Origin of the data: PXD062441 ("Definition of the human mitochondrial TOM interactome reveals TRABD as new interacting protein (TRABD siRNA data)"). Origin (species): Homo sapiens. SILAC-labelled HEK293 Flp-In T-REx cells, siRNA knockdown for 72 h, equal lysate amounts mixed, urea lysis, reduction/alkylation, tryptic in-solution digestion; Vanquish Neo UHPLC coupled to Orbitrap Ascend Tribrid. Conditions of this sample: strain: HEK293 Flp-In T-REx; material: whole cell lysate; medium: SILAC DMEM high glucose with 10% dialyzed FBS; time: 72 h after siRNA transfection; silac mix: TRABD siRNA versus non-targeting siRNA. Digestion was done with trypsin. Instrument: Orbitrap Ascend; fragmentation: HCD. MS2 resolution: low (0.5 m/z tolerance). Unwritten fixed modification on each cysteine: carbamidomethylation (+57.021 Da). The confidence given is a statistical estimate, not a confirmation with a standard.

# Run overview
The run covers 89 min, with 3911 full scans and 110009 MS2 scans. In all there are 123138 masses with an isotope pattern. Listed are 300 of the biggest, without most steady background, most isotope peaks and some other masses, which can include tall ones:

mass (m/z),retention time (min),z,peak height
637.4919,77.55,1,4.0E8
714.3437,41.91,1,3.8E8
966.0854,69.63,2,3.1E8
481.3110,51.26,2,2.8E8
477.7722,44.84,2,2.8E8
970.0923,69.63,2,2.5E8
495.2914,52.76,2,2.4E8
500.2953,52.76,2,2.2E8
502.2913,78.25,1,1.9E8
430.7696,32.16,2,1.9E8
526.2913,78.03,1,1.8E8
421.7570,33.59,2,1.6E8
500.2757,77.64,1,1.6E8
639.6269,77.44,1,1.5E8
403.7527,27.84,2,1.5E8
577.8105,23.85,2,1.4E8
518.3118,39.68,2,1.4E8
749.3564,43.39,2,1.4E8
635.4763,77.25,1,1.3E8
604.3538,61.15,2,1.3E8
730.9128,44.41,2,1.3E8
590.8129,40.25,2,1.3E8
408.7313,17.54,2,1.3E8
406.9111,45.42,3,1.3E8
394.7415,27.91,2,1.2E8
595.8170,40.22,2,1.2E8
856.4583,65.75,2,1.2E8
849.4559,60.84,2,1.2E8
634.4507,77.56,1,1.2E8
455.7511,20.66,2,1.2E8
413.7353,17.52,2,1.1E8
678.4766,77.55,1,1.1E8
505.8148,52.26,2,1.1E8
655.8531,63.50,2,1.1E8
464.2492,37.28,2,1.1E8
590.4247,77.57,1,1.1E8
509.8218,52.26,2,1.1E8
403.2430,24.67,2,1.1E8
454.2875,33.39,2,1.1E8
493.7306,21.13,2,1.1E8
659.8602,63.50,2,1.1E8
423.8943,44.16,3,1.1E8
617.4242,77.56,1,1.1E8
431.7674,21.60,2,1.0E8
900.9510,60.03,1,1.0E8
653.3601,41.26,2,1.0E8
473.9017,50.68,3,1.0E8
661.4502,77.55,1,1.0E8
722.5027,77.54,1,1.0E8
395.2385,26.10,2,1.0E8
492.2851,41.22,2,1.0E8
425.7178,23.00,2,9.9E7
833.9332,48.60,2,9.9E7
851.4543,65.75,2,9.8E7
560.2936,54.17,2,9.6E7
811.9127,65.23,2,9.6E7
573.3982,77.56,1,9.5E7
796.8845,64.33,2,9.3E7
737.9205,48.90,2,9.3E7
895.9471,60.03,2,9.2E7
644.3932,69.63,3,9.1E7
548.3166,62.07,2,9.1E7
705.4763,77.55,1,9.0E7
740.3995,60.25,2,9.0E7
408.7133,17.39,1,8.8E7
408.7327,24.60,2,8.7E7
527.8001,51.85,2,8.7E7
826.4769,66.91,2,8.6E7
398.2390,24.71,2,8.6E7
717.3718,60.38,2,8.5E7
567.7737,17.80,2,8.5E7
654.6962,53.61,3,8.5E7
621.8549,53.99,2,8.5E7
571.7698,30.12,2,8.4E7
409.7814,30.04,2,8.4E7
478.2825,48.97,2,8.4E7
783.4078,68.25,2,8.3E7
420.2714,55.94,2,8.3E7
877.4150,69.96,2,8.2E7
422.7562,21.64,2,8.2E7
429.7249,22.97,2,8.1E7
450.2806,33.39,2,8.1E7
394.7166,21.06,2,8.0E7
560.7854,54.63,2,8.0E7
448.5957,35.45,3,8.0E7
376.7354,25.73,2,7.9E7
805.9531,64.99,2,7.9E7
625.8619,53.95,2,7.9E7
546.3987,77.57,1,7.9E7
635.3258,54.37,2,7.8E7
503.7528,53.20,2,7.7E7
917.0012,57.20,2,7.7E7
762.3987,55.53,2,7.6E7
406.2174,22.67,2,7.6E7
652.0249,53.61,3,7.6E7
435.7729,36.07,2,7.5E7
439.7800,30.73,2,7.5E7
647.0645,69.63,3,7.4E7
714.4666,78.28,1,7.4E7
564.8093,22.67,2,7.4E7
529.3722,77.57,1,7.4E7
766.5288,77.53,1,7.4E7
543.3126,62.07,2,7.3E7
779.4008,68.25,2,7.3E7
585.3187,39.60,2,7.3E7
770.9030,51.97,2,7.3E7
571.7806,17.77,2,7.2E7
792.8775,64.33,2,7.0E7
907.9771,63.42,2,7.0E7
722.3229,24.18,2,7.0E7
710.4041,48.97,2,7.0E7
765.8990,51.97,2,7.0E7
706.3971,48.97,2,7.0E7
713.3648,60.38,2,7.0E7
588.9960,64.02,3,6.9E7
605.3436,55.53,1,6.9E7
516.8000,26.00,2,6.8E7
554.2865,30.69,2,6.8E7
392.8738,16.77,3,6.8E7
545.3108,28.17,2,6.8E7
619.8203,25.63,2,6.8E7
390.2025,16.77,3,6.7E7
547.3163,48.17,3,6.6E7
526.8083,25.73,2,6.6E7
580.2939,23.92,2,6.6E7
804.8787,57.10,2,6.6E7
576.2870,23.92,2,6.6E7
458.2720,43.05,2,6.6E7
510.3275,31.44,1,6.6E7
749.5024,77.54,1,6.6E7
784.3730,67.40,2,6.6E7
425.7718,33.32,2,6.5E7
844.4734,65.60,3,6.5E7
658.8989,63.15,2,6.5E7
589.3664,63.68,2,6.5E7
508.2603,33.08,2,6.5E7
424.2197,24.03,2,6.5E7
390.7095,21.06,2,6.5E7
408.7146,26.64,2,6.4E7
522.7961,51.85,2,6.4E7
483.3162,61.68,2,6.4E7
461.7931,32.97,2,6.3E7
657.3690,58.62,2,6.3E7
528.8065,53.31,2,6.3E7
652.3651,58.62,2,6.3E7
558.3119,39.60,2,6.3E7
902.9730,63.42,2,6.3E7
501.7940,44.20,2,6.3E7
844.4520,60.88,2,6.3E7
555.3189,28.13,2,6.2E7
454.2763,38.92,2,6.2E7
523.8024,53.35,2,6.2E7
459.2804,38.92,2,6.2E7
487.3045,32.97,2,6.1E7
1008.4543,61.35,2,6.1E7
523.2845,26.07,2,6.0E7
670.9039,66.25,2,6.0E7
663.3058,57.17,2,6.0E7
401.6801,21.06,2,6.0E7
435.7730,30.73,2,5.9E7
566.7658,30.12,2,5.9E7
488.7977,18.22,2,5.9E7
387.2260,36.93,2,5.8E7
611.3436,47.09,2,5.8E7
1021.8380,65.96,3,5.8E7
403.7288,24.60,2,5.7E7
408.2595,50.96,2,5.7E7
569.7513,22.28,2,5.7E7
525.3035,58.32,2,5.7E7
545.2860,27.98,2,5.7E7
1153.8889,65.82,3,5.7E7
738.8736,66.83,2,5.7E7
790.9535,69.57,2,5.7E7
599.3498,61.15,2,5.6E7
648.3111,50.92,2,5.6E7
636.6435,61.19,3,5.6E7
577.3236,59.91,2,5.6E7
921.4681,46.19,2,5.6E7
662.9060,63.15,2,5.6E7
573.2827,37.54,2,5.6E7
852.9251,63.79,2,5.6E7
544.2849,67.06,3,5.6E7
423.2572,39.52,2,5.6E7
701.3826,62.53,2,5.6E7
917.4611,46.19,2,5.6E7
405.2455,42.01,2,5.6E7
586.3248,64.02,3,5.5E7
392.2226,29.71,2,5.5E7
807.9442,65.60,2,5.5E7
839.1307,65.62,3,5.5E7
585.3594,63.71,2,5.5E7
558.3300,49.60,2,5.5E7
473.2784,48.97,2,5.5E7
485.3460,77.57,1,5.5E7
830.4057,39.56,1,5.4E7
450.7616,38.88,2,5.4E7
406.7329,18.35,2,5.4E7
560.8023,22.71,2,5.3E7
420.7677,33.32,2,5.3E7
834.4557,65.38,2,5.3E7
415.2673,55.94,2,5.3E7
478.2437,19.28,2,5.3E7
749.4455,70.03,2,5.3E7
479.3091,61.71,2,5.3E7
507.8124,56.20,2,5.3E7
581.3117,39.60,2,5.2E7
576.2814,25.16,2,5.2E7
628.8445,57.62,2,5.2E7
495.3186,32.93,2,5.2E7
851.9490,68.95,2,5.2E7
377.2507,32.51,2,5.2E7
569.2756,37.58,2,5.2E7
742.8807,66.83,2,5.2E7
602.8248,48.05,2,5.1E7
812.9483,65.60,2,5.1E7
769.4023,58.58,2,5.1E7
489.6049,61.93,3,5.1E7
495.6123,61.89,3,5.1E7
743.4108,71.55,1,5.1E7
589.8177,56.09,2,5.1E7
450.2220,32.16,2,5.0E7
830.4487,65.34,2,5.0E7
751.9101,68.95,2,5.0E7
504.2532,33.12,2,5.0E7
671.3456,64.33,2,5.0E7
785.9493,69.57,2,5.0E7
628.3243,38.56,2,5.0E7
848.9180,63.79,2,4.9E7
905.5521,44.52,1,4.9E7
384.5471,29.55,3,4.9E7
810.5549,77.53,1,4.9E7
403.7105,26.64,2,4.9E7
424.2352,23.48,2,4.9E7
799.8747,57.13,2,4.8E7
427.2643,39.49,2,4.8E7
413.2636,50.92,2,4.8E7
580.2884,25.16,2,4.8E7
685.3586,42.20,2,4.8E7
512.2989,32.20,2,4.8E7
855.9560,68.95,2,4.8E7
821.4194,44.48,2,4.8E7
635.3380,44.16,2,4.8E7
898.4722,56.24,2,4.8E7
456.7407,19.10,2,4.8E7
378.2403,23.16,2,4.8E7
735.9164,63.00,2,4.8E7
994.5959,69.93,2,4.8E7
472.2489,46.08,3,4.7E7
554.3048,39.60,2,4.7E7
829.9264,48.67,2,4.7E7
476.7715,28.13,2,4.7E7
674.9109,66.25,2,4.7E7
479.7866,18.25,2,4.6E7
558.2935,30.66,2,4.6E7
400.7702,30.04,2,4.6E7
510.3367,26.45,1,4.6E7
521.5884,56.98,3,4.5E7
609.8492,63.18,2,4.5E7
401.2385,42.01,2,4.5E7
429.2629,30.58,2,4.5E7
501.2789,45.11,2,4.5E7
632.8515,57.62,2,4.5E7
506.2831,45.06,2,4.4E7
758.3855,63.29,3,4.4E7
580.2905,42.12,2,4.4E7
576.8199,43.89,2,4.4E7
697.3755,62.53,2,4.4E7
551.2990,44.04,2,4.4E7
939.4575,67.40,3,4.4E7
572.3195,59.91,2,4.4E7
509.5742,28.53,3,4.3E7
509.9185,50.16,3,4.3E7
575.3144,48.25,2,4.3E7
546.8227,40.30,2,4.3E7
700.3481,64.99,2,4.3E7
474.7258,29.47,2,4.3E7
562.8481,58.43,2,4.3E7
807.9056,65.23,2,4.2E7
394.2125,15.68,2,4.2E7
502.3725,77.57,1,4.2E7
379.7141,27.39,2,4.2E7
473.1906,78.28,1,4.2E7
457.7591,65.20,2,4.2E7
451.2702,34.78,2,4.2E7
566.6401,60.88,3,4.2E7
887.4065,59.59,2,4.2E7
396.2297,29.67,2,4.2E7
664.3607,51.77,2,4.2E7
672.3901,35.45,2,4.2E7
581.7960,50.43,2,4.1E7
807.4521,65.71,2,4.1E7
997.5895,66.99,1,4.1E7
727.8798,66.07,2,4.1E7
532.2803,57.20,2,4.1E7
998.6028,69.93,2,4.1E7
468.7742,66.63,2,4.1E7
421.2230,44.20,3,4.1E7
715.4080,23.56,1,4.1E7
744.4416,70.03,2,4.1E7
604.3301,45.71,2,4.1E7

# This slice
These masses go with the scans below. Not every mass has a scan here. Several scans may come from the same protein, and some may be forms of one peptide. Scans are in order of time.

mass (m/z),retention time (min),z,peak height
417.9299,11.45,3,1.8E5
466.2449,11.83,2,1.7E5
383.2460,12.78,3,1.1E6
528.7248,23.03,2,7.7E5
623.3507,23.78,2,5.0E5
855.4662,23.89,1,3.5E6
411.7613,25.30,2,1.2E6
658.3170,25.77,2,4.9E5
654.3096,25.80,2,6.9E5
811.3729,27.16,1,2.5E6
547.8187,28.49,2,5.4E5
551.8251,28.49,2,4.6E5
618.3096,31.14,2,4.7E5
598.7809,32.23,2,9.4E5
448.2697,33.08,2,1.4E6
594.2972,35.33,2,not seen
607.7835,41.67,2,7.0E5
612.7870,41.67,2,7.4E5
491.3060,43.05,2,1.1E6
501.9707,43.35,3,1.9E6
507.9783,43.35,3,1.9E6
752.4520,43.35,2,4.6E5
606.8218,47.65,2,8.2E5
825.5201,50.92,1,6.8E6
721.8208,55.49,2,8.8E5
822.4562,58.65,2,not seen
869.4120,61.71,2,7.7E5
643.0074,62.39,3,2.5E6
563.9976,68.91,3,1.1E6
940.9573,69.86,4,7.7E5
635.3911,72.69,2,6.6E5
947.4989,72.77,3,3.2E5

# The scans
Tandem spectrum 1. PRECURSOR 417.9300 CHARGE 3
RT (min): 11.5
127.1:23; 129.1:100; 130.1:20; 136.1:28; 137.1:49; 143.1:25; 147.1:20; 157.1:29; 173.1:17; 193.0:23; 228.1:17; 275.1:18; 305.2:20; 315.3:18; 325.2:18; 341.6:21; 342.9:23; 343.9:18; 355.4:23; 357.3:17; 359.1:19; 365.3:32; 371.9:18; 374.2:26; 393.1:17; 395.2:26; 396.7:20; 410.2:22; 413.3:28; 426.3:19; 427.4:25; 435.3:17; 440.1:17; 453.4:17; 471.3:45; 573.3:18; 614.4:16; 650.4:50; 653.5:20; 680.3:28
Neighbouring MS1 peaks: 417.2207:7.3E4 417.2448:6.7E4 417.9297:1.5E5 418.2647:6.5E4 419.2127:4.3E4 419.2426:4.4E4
Labelled peaks:
147.1	y1 +K
275.1	y2 +K
374.2	y3 +V
471.3	y4 +P
413.3	y7++ +PEK
427.4	b4
357.3	y3-NH3
129.1	y1-H2O or b2++
440.1	b8++ or y8-H2O++
Putative peptide: KQVAPEKPVKK
Confidence in the match: 99%

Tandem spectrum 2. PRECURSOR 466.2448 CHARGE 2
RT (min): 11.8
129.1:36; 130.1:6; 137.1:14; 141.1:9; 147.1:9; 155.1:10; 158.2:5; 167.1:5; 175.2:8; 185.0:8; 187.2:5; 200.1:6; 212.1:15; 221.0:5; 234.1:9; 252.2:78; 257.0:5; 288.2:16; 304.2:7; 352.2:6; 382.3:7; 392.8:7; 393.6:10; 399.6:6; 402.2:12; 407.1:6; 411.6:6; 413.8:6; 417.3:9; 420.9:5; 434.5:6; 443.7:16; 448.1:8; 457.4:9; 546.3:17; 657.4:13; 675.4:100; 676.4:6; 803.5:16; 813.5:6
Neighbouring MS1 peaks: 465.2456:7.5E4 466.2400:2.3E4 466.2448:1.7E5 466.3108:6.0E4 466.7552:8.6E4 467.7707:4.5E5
Labelled peaks:
175.2	y1 +R
304.2	y2 +E
546.3	y4 +IE
675.4	y5 +E
803.5	y6 +K
402.2	y6++
158.2	y1-NH3
657.4	y5-H2O
457.4	precursor-H2O++
676.4	y5 M+1
Putative peptide: QKEIEER
Confidence in the match: 70%
Other possibilities: QKEELER (10%)

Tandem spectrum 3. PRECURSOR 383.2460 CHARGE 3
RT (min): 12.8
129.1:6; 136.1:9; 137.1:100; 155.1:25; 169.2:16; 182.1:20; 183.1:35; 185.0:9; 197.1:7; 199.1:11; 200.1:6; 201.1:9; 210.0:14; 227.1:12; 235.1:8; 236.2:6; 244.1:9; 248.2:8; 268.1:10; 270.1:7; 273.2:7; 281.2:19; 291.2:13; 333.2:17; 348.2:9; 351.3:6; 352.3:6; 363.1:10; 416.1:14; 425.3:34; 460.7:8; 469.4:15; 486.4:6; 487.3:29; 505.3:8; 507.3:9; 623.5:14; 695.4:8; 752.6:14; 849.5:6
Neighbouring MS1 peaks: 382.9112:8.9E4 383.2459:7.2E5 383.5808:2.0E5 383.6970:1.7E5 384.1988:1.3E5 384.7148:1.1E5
Labelled peaks:
155.1	y1 +K[Label:13C(6)15N(2)]
291.2	y2 +K[Label:13C(6)15N(2)]
487.3	y4 +PV
244.1	y4++
623.5	y5 +K[Label:13C(6)15N(2)]
752.6	y6 +E
849.5	y7 +P
425.3	y7++
460.7	y8++ +A
137.1	y1-H2O
273.2	y2-H2O
469.4	y4-H2O
210.0	b2-H2O
281.2	b3-H2O
507.3	b5-H2O
Putative peptide: QVAPEK[Label:13C(6)15N(2)]PVK[Label:13C(6)15N(2)]K[Label:13C(6)15N(2)]
Confidence in the match: 99%

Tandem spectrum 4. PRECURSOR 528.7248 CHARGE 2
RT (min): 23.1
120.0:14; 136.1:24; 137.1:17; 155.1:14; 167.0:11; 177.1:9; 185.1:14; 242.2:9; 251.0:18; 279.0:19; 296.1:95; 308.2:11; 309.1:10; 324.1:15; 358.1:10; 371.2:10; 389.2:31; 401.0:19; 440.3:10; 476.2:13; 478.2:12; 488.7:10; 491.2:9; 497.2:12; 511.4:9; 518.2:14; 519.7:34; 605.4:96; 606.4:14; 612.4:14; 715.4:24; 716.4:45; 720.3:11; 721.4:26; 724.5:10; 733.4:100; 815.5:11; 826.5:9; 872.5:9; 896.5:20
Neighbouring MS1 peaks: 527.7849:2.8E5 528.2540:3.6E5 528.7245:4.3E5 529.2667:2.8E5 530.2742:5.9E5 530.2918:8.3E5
Labelled peaks:
185.1	y1 +R[Label:13C(6)15N(4)]
242.2	y2 +G
389.2	y3 +F
518.2	y4 +E
605.4	y5 +S
733.4	y6 +Q
324.1	b2 +CY
167.0	y1-H2O
371.2	y3-H2O
296.1	a2
519.7	precursor-H2O++
120.0	imm. F
136.1	imm. Y
606.4	y5 M+1
Putative peptide: CYQSEFGR[Label:13C(6)15N(4)]
Confidence in the match: 99%

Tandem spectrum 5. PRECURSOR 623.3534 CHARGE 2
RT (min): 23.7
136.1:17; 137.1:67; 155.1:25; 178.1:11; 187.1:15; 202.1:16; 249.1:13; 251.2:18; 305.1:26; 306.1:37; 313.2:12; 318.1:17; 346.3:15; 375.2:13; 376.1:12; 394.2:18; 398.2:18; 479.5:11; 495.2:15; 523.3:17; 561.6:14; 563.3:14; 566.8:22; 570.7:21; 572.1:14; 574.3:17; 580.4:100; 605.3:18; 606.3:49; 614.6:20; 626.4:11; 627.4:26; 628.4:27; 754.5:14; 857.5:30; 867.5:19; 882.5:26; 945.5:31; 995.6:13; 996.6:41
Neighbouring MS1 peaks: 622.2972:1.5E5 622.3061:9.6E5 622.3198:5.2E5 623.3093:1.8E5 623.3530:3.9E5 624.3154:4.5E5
Labelled peaks:
155.1	y1 +K[Label:13C(6)15N(2)]
626.4	y5
754.5	y6 +Q
867.5	y7 +L
996.6	y8 +E
566.8	y9++ +K[Label:13C(6)15N(2)]
137.1	y1-H2O
495.2	y4-NH3
945.5	b8-NH3
614.6	precursor-H2O++
Putative peptide: LK[Label:13C(6)15N(2)]ELQNEVEK[Label:13C(6)15N(2)]
Confidence in the match: 99%

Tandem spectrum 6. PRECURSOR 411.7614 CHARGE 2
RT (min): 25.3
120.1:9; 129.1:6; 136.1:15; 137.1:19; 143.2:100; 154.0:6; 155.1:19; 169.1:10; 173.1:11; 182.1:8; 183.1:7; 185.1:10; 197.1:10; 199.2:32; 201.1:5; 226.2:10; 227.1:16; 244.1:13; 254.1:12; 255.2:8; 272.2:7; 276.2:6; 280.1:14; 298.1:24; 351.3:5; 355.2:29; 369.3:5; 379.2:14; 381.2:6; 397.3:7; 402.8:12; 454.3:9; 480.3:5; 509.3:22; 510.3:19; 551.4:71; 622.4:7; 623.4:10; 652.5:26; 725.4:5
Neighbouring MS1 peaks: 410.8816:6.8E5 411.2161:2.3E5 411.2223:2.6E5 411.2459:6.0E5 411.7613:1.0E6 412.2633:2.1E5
Labelled peaks:
155.1	y1 +K[Label:13C(6)15N(2)]
355.2	y3 +TV
454.3	y4 +V
551.4	y5 +P
276.2	y5++
272.2	b3 +ITG
369.3	b4 +P
137.1	y1-H2O
197.1	b2-H2O
351.3	b4-H2O
244.1	a3
254.1	b3-H2O or y2
402.8	precursor-H2O++
Putative peptide: ITGPVTVK[Label:13C(6)15N(2)]
Confidence in the match: 98%

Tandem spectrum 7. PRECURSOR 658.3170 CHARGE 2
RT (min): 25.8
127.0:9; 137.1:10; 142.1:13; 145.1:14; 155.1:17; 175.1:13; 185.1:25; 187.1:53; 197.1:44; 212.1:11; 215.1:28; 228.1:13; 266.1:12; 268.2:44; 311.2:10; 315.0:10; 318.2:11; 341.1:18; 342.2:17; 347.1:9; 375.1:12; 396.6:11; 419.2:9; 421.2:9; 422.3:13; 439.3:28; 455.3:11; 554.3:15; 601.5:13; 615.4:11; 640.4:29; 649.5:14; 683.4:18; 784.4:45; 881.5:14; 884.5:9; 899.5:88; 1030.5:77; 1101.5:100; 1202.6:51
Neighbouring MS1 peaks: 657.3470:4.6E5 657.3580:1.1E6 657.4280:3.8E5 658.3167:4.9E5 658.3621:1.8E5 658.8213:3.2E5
Labelled peaks:
155.1	y1 +K[Label:13C(6)15N(2)]
311.2	y3 +GV
439.3	y4 +Q
554.3	y5 +D
683.4	y6 +E
784.4	y7 +T
899.5	y8 +D
1030.5	y9 +M
1101.5	y10 +A
1202.6	y11 +T
215.1	b2 +IT
137.1	y1-H2O
421.2	y4-H2O
422.3	y4-NH3
881.5	y8-H2O
197.1	b2-H2O
268.2	b3-H2O
615.4	b6-H2O
187.1	a2
649.5	precursor-H2O++
Putative peptide: ITAMDTEDQGVK[Label:13C(6)15N(2)]
Confidence in the match: 99%

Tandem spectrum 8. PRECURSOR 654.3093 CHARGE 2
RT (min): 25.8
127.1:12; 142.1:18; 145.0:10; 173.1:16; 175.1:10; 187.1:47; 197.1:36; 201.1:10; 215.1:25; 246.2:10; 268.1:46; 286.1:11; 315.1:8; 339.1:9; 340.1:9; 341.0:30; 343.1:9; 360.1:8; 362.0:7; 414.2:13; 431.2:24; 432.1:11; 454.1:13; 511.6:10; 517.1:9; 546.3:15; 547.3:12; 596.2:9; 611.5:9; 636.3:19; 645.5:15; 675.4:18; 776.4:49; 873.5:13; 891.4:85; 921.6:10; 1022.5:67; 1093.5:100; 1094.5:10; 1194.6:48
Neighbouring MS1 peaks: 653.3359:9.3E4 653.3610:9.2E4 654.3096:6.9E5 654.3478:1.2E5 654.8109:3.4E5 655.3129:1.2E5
Compared with scan 7, the neutral mass is about 8.02 Da lighter. The peaks in common include that scan's b2. Shifted by that mass: that scan's y4 to 431.2, y5 to 546.3, y6 to 675.4, y7 to 776.4, y8 to 891.4.
Labelled peaks:
246.2	y2 +VK
431.2	y4 +QG
546.3	y5 +D
675.4	y6 +E
776.4	y7 +T
891.4	y8 +D
1022.5	y9 +M
1093.5	y10 +A
1194.6	y11 +T
215.1	b2 +IT
286.1	b3 +A
414.2	y4-NH3
873.5	y8-H2O
197.1	b2-H2O
268.1	b3-H2O
187.1	a2
645.5	precursor-H2O++
1094.5	y10 M+1
Putative peptide: ITAMDTEDQGVK
Confidence in the match: 99%

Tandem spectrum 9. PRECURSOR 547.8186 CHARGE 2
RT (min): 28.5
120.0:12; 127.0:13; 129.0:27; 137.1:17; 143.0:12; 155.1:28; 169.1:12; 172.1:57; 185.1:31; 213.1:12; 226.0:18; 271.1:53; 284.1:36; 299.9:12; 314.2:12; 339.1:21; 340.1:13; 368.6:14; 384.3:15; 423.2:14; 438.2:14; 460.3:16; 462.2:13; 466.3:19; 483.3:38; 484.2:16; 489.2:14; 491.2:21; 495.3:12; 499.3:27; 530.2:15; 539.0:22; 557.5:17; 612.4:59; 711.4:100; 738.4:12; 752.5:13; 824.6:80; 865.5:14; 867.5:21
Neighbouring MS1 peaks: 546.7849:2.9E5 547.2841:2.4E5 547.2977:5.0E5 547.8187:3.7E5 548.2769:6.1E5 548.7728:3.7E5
Labelled peaks:
284.1	y2 +HK
499.3	y4 +SQ
612.4	y5 +L
711.4	y6 +V
824.6	y7 +L
172.1	b2 +GN
271.1	b3 +V
384.3	b4 +L
483.3	b5 +V
155.1	b2-NH3
466.3	b5-NH3
539.0	precursor-H2O++
484.2	b5 M+1
Putative peptide: GNVLVLSQHK
Confidence in the match: 99%

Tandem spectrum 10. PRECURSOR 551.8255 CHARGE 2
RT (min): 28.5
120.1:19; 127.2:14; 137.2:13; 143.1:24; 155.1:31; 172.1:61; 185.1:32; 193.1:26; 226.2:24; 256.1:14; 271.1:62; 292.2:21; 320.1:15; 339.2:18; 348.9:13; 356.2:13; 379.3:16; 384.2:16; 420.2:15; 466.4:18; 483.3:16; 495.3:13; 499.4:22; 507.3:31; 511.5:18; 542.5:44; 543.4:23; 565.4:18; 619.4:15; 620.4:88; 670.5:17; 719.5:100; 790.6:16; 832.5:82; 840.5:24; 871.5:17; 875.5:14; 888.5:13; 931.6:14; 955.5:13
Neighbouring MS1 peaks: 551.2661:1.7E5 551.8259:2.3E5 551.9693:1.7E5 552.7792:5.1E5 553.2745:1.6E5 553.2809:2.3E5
Against scan 9, this peptide measures about 8.01 Da heavier. Recurring here: that scan's b2, b3, b4 and b5. Moved by the same mass: that scan's y2 to 292.2, y4 to 507.3, y5 to 620.4, y6 to 719.5, y7 to 832.5.
Labelled peaks:
155.1	y1 +K[Label:13C(6)15N(2)]
292.2	y2 +H
420.2	y3 +Q
507.3	y4 +S
620.4	y5 +L
719.5	y6 +V
832.5	y7 +L
931.6	y8 +V
172.1	b2 +GN
271.1	b3 +V
384.2	b4 +L
483.3	b5 +V
137.2	y1-H2O
356.2	a4
542.5	precursor-H2O++
Putative peptide: GNVLVLSQHK[Label:13C(6)15N(2)]
Confidence in the match: 99%

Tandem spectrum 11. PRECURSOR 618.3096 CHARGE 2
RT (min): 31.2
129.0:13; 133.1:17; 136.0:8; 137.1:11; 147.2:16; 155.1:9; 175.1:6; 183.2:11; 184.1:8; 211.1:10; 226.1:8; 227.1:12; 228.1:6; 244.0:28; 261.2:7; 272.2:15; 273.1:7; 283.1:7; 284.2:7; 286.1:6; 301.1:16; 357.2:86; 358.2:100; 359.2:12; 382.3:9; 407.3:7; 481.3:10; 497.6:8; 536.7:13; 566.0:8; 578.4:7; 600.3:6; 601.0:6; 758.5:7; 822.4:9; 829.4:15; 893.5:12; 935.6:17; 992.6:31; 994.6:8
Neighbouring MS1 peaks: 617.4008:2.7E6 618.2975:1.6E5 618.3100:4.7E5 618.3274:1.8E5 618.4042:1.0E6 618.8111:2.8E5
Labelled peaks:
155.1	y1 +K[Label:13C(6)15N(2)]
283.1	y2 +Q
382.3	y3 +V
481.3	y4 +V
758.5	y6 +NY
829.4	y7 +A
992.6	y8 +Y
244.0	b2 +DQ
407.3	b3 +Y
137.1	y1-H2O
226.1	b2-H2O
227.1	b2-NH3
136.0	imm. Y
Putative peptide: DQYANYVVQK[Label:13C(6)15N(2)]
Confidence in the match: 99%

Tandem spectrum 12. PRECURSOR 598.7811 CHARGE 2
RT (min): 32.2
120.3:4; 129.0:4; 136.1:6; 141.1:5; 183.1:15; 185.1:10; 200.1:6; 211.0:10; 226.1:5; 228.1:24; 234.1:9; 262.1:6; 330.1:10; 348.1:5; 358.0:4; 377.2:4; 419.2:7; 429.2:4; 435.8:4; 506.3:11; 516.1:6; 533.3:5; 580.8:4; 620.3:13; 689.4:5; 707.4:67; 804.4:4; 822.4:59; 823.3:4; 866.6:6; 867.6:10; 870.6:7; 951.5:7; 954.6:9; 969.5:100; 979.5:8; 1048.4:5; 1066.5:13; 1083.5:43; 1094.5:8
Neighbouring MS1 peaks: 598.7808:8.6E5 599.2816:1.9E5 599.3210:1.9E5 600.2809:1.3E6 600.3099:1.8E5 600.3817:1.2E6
Labelled peaks:
185.1	y1 +R[Label:13C(6)15N(4)]
348.1	y2 +Y
419.2	y3 +A
506.3	y4 +S
620.3	y5 +N
707.4	y6 +S
822.4	y7 +D
969.5	y8 +F
1083.5	y9 +N
228.1	b2 +IN
330.1	y2-H2O
689.4	y6-H2O
804.4	y7-H2O
951.5	y8-H2O
1066.5	y9-NH3
533.3	y9-H2O++
211.0	b2-NH3
358.0	b3-NH3
200.1	a2
120.3	imm. F
136.1	imm. Y
823.3	y7 M+1
Putative peptide: INFDSNSAYR[Label:13C(6)15N(4)]
Confidence in the match: 99%

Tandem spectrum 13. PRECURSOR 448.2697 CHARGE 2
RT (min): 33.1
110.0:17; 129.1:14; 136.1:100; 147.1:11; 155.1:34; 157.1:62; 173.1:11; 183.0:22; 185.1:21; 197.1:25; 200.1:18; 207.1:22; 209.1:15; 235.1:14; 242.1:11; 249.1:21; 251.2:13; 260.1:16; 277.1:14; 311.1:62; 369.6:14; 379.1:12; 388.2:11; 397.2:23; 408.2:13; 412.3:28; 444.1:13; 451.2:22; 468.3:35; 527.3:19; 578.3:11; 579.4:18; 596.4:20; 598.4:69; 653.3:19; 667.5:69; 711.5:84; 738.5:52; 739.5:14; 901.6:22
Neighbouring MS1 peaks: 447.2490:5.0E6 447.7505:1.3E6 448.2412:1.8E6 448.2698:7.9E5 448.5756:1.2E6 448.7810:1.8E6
Labelled peaks:
155.1	y1 +K[Label:13C(6)15N(2)]
412.3	y4 +SGL
527.3	y5 +D
598.4	y6 +A
711.5	y7 +I
185.1	b2 +AL
251.2	y2-NH3
157.1	a2
Putative peptide: ALIADSGLK[Label:13C(6)15N(2)]
Confidence in the match: 99%

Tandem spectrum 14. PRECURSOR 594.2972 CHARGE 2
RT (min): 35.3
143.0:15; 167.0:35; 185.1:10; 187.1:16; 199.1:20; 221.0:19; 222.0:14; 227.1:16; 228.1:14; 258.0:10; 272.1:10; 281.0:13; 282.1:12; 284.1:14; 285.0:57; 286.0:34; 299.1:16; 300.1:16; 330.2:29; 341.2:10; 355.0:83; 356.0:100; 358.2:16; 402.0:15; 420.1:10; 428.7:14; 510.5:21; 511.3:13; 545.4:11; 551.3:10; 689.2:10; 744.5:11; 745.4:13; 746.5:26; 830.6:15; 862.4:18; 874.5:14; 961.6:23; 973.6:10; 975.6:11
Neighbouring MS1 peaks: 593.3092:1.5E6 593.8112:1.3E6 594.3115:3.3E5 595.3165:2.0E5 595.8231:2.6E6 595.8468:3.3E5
Labelled peaks:
185.1	y1 +R[Label:13C(6)15N(4)]
299.1	y2 +N
356.0	y3 +G
862.4	y7
961.6	y8 +V
227.1	b2 +LL
167.0	y1-H2O
199.1	a2
Putative peptide: LLVSMCQGNR[Label:13C(6)15N(4)]
Confidence in the match: 99%

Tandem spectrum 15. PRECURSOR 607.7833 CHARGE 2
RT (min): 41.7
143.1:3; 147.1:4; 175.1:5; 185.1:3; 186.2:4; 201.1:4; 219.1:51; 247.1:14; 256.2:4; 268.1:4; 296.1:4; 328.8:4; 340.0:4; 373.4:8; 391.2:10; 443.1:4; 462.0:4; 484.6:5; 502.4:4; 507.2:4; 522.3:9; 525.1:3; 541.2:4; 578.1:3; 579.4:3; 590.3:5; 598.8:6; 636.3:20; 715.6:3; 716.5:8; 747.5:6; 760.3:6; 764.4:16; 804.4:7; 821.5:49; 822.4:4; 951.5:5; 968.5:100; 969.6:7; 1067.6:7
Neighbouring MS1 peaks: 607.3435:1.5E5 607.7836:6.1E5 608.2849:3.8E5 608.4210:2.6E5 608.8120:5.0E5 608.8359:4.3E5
Labelled peaks:
175.1	y1 +R
391.2	y3 +SE
522.3	y4 +M
636.3	y5 +N
764.4	y6 +Q
821.5	y7 +G
968.5	y8 +F
1067.6	y9 +V
247.1	b2 +FV
579.4	b5 +FGQ
804.4	y7-NH3
951.5	y8-NH3
219.1	a2
822.4	y7 M+1
969.6	y8 M+1
Putative peptide: FVFGQNMSER
Confidence in the match: 99%

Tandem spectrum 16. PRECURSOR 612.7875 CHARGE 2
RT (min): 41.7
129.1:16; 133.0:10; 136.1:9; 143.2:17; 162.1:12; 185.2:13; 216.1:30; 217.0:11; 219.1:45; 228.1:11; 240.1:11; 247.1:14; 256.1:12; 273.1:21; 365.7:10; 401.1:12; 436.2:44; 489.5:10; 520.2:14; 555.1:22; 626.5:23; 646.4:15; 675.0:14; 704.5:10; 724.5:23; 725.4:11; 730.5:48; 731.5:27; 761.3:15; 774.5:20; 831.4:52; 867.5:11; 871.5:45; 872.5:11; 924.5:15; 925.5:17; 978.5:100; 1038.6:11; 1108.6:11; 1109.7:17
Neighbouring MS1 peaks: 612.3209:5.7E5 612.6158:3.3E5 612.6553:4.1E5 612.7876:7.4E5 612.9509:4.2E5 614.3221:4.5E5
Relative to scan 15, the neutral mass is about 10.01 Da heavier. Shared peaks include that scan's b2. Shifted by that mass: scan 15's y1 to 185.2, y3 to 401.1, y5 to 646.4, y6 to 774.5, y7 to 831.4.
Labelled peaks:
185.2	y1 +R[Label:13C(6)15N(4)]
401.1	y3 +SE
646.4	y5 +NM
774.5	y6 +Q
831.4	y7 +G
978.5	y8 +F
247.1	b2 +FV
219.1	a2
Putative peptide: FVFGQNMSER[Label:13C(6)15N(4)]
Confidence in the match: 99%

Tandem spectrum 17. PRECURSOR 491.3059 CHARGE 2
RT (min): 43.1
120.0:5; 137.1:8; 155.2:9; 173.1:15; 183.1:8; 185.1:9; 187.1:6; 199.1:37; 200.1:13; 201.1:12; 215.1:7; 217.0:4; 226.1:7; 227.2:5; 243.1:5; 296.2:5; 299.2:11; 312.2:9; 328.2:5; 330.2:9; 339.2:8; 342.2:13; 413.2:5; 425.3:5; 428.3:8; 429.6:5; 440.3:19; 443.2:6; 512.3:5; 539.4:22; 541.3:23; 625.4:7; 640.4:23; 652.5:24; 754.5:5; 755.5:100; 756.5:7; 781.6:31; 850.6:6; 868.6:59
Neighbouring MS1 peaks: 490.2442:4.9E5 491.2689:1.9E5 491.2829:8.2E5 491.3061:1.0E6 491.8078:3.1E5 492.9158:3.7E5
Labelled peaks:
155.2	y1 +K[Label:13C(6)15N(2)]
226.1	y2 +A
339.2	y3 +L
440.3	y4 +T
539.4	y5 +V
652.5	y6 +I
781.6	y7 +E
868.6	y8 +S
330.2	b3 +LSE
443.2	b4 +I
756.5	b7 +VTL
137.1	y1-H2O
850.6	y8-H2O
183.1	b2-H2O
312.2	b3-H2O
425.3	b4-H2O
625.4	b6-H2O
173.1	a2
Putative peptide: LSEIVTLAK[Label:13C(6)15N(2)]
Confidence in the match: 99%

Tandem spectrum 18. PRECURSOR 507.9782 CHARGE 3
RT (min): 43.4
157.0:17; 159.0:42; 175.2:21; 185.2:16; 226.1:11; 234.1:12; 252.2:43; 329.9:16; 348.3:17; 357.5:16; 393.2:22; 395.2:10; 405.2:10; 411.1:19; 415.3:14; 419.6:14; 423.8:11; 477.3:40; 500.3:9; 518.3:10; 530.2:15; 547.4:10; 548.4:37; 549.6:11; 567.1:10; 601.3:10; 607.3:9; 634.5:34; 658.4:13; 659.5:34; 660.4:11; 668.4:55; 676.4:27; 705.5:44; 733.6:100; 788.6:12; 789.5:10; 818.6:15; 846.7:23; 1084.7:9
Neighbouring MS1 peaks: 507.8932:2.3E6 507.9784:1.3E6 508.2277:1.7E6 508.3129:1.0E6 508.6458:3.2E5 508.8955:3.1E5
Labelled peaks:
252.2	y2 +PK[Label:13C(6)15N(2)]
477.3	y4 +PQ
548.4	y5 +A
676.4	y6 +Q
395.2	y7++ +L
668.4	y12++
634.5	b6
733.6	b7 +V
846.7	b8 +L
423.8	b8++
658.4	y6-H2O
159.0	a2
Putative peptide: SVLR[Label:13C(6)15N(4)]PAVLQAPQPK[Label:13C(6)15N(2)]
Confidence in the match: 99%

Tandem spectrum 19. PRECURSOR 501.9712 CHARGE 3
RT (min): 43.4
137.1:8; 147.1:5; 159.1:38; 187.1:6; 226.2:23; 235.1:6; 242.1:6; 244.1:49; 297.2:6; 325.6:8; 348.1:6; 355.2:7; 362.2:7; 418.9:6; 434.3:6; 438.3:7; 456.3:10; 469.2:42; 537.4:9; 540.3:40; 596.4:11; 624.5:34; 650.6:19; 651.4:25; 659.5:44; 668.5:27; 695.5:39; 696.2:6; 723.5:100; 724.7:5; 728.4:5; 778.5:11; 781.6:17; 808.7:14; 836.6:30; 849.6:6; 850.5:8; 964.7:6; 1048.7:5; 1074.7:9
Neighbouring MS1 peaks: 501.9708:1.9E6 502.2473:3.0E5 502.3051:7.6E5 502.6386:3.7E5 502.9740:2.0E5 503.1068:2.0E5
Labelled peaks:
147.1	y1 +K
244.1	y2 +P
469.2	y4 +PQ
540.3	y5 +A
668.5	y6 +Q
781.6	y7 +L
1048.7	y10 +PAV
659.5	y12++ +LR
187.1	b2 +SV
456.3	b4 +LR
624.5	b6 +PA
723.5	b7 +V
362.2	b7++
836.6	b8 +L
418.9	b8++
964.7	b9 +Q
226.2	y2-H2O
355.2	y3-NH3
651.4	y6-NH3
438.3	b4-H2O
159.1	a2
596.4	a6
650.6	y12-H2O++ or y6-H2O
724.7	b7 M+1
Putative peptide: SVLRPAVLQAPQPK
Confidence in the match: 99%

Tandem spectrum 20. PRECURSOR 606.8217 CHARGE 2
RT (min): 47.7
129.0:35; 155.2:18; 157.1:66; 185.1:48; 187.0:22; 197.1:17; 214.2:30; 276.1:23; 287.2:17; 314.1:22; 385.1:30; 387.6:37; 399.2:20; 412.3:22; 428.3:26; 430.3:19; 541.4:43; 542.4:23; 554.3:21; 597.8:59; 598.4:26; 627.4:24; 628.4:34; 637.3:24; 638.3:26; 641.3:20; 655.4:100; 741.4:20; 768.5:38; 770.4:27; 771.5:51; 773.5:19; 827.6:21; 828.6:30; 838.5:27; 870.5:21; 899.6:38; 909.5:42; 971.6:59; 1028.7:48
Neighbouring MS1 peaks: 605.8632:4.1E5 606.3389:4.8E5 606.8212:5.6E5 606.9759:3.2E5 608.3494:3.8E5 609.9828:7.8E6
Labelled peaks:
155.2	y1 +K[Label:13C(6)15N(2)]
412.3	y4 +LGS
541.4	y5 +E
598.4	y6 +G
655.4	y7 +G
768.5	y8 +L
385.1	y8++
899.6	y9 +M
1028.7	y10 +E
185.1	b2 +AI
314.1	b3 +E
971.6	b10
638.3	y7-NH3
428.3	b4-NH3
157.1	a2
773.5	a8
597.8	precursor-H2O++
Putative peptide: AIEMLGGELGSK[Label:13C(6)15N(2)]
Confidence in the match: 99%

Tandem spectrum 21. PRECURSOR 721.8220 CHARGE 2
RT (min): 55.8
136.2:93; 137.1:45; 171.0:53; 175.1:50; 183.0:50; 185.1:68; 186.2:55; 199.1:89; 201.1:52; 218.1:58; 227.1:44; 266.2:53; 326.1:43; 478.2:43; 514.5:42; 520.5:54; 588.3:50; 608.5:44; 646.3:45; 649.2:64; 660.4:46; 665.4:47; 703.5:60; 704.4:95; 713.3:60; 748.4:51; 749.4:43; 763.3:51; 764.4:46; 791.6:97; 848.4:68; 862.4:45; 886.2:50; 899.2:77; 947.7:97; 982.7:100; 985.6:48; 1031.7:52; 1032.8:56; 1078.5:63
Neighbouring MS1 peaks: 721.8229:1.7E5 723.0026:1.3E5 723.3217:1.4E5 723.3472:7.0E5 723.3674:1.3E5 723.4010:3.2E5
Labelled peaks:
185.1	y1 +R[Label:13C(6)15N(4)]
749.4	y5
862.4	y6 +L
1078.5	y8 +SE
218.1	b2 +CG
713.3	precursor-H2O++
136.2	imm. Y
Putative peptide: CGFSELYSWQR[Label:13C(6)15N(4)]
Confidence in the match: 85%

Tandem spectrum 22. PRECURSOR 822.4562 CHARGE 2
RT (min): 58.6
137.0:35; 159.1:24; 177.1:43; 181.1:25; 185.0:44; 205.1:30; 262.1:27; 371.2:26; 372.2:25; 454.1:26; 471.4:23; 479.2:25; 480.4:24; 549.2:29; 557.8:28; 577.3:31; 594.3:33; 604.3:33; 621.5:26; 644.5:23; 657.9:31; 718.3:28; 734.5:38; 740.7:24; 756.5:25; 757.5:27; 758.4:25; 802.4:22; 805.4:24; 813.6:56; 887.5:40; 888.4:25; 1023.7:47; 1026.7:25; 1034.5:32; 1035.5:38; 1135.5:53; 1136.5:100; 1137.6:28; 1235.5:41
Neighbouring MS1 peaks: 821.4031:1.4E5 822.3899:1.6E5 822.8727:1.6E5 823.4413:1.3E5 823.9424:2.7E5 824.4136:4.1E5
Labelled peaks:
1023.7	y8
621.5	b6
718.3	b7 +P
137.0	y1-H2O
177.1	b2-NH3
604.3	b6-NH3
813.6	precursor-H2O++
159.1	imm. W
Putative peptide: K[Label:13C(6)15N(2)]GISLNPEQWSQLK[Label:13C(6)15N(2)]
Confidence in the match: 55%

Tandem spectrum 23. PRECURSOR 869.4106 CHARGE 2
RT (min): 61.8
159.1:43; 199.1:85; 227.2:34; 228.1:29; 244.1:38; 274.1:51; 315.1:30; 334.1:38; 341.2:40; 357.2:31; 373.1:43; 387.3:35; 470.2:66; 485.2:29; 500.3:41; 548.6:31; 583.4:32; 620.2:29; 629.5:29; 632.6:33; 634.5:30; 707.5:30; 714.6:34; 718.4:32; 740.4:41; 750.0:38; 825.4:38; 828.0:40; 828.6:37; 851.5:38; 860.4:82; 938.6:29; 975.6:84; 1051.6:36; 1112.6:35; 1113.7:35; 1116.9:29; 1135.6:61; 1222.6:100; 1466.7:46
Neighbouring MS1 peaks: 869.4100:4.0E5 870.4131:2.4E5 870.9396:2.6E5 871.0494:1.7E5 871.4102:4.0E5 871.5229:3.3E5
Labelled peaks:
357.2	y3 +ATR[Label:13C(6)15N(4)]
470.2	y4 +L
583.4	y5 +I
714.6	y6 +M
828.6	y7 +N
975.6	y8 +F
1135.6	y9 +C
1222.6	y10 +S
1466.7	y12 +DE
387.3	b4
244.1	a3
860.4	precursor-H2O++
Putative peptide: LGTDESCFNMILATR[Label:13C(6)15N(4)]
Confidence in the match: 99%

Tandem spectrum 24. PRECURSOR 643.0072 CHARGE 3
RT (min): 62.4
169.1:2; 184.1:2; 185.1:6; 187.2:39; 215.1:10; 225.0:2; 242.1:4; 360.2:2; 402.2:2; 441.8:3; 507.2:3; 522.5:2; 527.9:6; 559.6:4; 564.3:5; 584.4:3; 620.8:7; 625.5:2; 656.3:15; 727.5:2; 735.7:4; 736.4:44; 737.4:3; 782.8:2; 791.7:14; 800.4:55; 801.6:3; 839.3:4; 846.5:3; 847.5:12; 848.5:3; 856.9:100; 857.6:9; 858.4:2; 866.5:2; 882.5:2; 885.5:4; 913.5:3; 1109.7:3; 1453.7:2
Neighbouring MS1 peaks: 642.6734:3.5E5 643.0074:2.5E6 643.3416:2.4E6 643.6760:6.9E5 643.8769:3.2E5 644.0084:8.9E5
Labelled peaks:
185.1	y1 +R[Label:13C(6)15N(4)]
847.5	y7
507.2	y8++ +R[Label:13C(6)15N(4)]
564.3	y9++ +N
620.8	y10++ +L
656.3	y11++ +A
736.4	y12++ +C
856.9	y14++ +LQ
913.5	y15++ +I
215.1	b2 +TI
1453.7	y12-H2O
727.5	y12-H2O++
187.2	a2
791.7	y13-H2O++ or y13-NH3++
800.4	b7 or y13++
848.5	y7 M+1
Putative peptide: TILQCALNR[Label:13C(6)15N(4)]PAFFAER[Label:13C(6)15N(4)]
Confidence in the match: 99%

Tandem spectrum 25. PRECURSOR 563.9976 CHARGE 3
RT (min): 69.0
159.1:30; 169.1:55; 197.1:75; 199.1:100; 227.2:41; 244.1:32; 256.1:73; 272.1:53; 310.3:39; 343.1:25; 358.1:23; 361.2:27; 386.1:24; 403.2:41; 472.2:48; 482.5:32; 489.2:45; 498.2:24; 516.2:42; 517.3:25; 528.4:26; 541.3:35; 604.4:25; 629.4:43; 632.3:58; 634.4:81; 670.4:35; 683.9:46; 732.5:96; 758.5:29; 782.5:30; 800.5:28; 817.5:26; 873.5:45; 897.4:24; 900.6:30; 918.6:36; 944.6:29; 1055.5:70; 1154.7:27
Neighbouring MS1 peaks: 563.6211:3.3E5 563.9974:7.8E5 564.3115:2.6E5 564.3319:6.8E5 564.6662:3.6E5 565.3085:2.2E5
Labelled peaks:
256.1	y2 +TK[Label:13C(6)15N(2)]
670.4	y5 +WID
817.5	y6 +F
918.6	y7 +T
1055.5	y8 +H
528.4	y8++
1154.7	y9 +V
634.4	y10++ +L
683.9	y11++ +V
732.5	y12++ +P
227.2	b2 +LL
873.5	b8
199.1	a2
159.1	imm. W
Putative peptide: LLPVLVHTFWIDTK[Label:13C(6)15N(2)]
Confidence in the match: 99%

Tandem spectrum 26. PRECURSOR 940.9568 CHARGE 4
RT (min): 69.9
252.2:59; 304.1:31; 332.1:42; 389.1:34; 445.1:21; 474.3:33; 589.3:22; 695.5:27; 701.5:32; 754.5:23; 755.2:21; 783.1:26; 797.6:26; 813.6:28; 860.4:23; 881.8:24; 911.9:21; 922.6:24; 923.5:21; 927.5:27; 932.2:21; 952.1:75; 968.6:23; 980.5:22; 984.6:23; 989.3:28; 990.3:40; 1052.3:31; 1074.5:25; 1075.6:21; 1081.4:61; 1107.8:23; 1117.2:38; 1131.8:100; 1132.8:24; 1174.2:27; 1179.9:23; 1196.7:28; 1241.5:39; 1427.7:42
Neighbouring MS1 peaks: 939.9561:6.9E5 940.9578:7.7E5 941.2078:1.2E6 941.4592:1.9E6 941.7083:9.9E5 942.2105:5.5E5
Labelled peaks:
252.2	y2 +PK[Label:13C(6)15N(2)]
1196.7	y10
968.6	y17++
881.8	y24+++
1427.7	y26++ +PN
990.3	y27+++ +N
1052.3	y28+++ +W
1081.4	y29+++ +S
813.6	b15++
1107.8	b21++
332.1	b3-H2O
389.1	b4-H2O
589.3	b6-H2O
Putative peptide: EGYGLSWNPNLSGHLLSASDDHTICLWDISAVPK[Label:13C(6)15N(2)]
Confidence in the match: 90%

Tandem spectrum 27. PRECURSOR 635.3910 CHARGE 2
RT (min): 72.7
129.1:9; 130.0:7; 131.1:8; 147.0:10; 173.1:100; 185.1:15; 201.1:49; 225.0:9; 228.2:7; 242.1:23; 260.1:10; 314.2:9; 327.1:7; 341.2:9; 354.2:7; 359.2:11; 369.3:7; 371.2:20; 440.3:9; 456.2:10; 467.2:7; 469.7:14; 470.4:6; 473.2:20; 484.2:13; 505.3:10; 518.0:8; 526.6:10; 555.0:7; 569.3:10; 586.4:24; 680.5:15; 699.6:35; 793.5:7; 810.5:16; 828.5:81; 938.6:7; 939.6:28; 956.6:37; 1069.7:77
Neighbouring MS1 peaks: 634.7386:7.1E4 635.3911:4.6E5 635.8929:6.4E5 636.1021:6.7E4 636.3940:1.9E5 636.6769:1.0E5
Labelled peaks:
147.0	y1 +K
260.1	y2 +L
359.2	y3 +V
473.2	y4 +N
586.4	y5 +I
699.6	y6 +L
828.5	y7 +E
956.6	y8 +Q
1069.7	y9 +L
201.1	b2 +TV
314.2	b3 +L
129.1	y1-H2O
242.1	y2-H2O
341.2	y3-H2O
456.2	y4-NH3
569.3	y5-NH3
810.5	y7-H2O
938.6	y8-H2O
939.6	y8-NH3
173.1	a2
Putative peptide: TVLQELINVLK
Confidence in the match: 99%

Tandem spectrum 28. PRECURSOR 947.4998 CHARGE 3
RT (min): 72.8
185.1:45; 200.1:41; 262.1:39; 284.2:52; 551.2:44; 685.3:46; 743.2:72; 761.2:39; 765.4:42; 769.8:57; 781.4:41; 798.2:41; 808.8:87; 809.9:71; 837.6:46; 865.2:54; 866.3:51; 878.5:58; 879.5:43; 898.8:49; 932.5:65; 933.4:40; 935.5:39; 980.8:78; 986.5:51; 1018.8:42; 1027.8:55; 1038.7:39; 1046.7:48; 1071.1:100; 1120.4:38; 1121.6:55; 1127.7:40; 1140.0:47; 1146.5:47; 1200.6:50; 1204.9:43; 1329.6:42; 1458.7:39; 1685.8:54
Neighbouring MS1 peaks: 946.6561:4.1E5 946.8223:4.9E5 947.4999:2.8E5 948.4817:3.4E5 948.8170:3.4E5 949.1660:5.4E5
Labelled peaks:
185.1	y1 +R[Label:13C(6)15N(4)]
685.3	y5
986.5	y8 +STL
1200.6	y10 +TL
1329.6	y11 +E
1458.7	y12 +E
1685.8	y14 +NL
1027.8	y18++
1071.1	y19++ +S
1127.7	y20++ +I
284.2	b3-H2O
Putative peptide: TSIIATISPASLNLEETLSTLEYAHR[Label:13C(6)15N(4)]
Confidence in the match: 90%

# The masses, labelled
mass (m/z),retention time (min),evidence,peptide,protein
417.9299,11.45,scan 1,KQVAPEKPVKK,SUB1
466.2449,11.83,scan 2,QKEIEER (uncertain),-
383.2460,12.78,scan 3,QVAPEK[Label:13C(6)15N(2)]PVK[Label:13C(6)15N(2)]K[Label:13C(6)15N(2)],SUB1
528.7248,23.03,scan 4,CYQSEFGR[Label:13C(6)15N(4)],ANXA7
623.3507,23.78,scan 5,LK[Label:13C(6)15N(2)]ELQNEVEK[Label:13C(6)15N(2)],PABPN1 (or a close relative)
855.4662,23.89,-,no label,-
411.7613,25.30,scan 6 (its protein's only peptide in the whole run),ITGPVTVK[Label:13C(6)15N(2)],OLFM3 (rests on one peptide)
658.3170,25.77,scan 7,ITAMDTEDQGVK[Label:13C(6)15N(2)],RANBP3
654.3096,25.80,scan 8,ITAMDTEDQGVK,RANBP3
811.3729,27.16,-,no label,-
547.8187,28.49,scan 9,GNVLVLSQHK,PUM1
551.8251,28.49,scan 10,GNVLVLSQHK[Label:13C(6)15N(2)],PUM1
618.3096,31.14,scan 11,DQYANYVVQK[Label:13C(6)15N(2)],PUM1 (or a close relative)
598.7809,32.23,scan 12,INFDSNSAYR[Label:13C(6)15N(4)],SUCLA2
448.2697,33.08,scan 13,ALIADSGLK[Label:13C(6)15N(2)],SUCLA2
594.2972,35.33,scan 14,LLVSMCQGNR[Label:13C(6)15N(4)],ANXA7
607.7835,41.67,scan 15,FVFGQNMSER,RANBP3
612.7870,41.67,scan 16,FVFGQNMSER[Label:13C(6)15N(4)],RANBP3
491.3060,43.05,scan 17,LSEIVTLAK[Label:13C(6)15N(2)],SUCLA2
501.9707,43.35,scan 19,SVLRPAVLQAPQPK,RANBP3
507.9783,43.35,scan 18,SVLR[Label:13C(6)15N(4)]PAVLQAPQPK[Label:13C(6)15N(2)],RANBP3
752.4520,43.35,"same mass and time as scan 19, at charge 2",SVLRPAVLQAPQPK,RANBP3
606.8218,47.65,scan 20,AIEMLGGELGSK[Label:13C(6)15N(2)],FH
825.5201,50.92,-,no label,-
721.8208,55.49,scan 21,CGFSELYSWQR[Label:13C(6)15N(4)],IARS2
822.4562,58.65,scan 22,K[Label:13C(6)15N(2)]GISLNPEQWSQLK[Label:13C(6)15N(2)] (uncertain),"SUB1, if the peptide is right"
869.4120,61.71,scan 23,LGTDESCFNMILATR[Label:13C(6)15N(4)],ANXA7
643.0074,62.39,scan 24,TILQCALNR[Label:13C(6)15N(4)]PAFFAER[Label:13C(6)15N(4)],ANXA7
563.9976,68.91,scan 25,LLPVLVHTFWIDTK[Label:13C(6)15N(2)],MTX1
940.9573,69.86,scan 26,EGYGLSWNPNLSGHLLSASDDHTICLWDISAVPK[Label:13C(6)15N(2)],RBBP4
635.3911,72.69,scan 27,TVLQELINVLK,KIF11
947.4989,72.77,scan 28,TSIIATISPASLNLEETLSTLEYAHR[Label:13C(6)15N(4)],KIF11

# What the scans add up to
- Scans 1 and 3: 2 peptides of Activated RNA polymerase II transcriptional coactivator p15 (SUB1, P53999). These scans cover residues 29-39 of its 127 residues. Scan 22 may belong here too.
- Scans 4, 14, 23 and 24: 4 peptides of Annexin A7 (ANXA7, P20073). These scans cover residues 298-305, 322-331, 357-371 and 409-424 of its 488 residues.
- Scans 7, 8, 15, 16, 18 and 19: 3 peptides of Ran-binding protein 3 (RANBP3, Q9H6Z4). These scans cover residues 170-183, 321-330 and 475-486 of its 567 residues.
- Scans 9, 10 and 11: 2 peptides of Pumilio homolog 1 (PUM1, Q14671). These scans cover residues 1067-1076 and 1118-1127 of its 1186 residues. 1 of the peptides could also come from a close relative.
- Scans 12, 13 and 17: 3 peptides of Succinate--CoA ligase [ADP-forming] subunit beta, mitochondrial (SUCLA2, Q9P2R7). These scans cover residues 275-284, 418-426 and 443-451 of its 463 residues.
- Scans 27 and 28: 2 peptides of Kinesin-like protein KIF11 (KIF11, P52732). These scans cover residues 330-355 and 619-629 of its 1056 residues.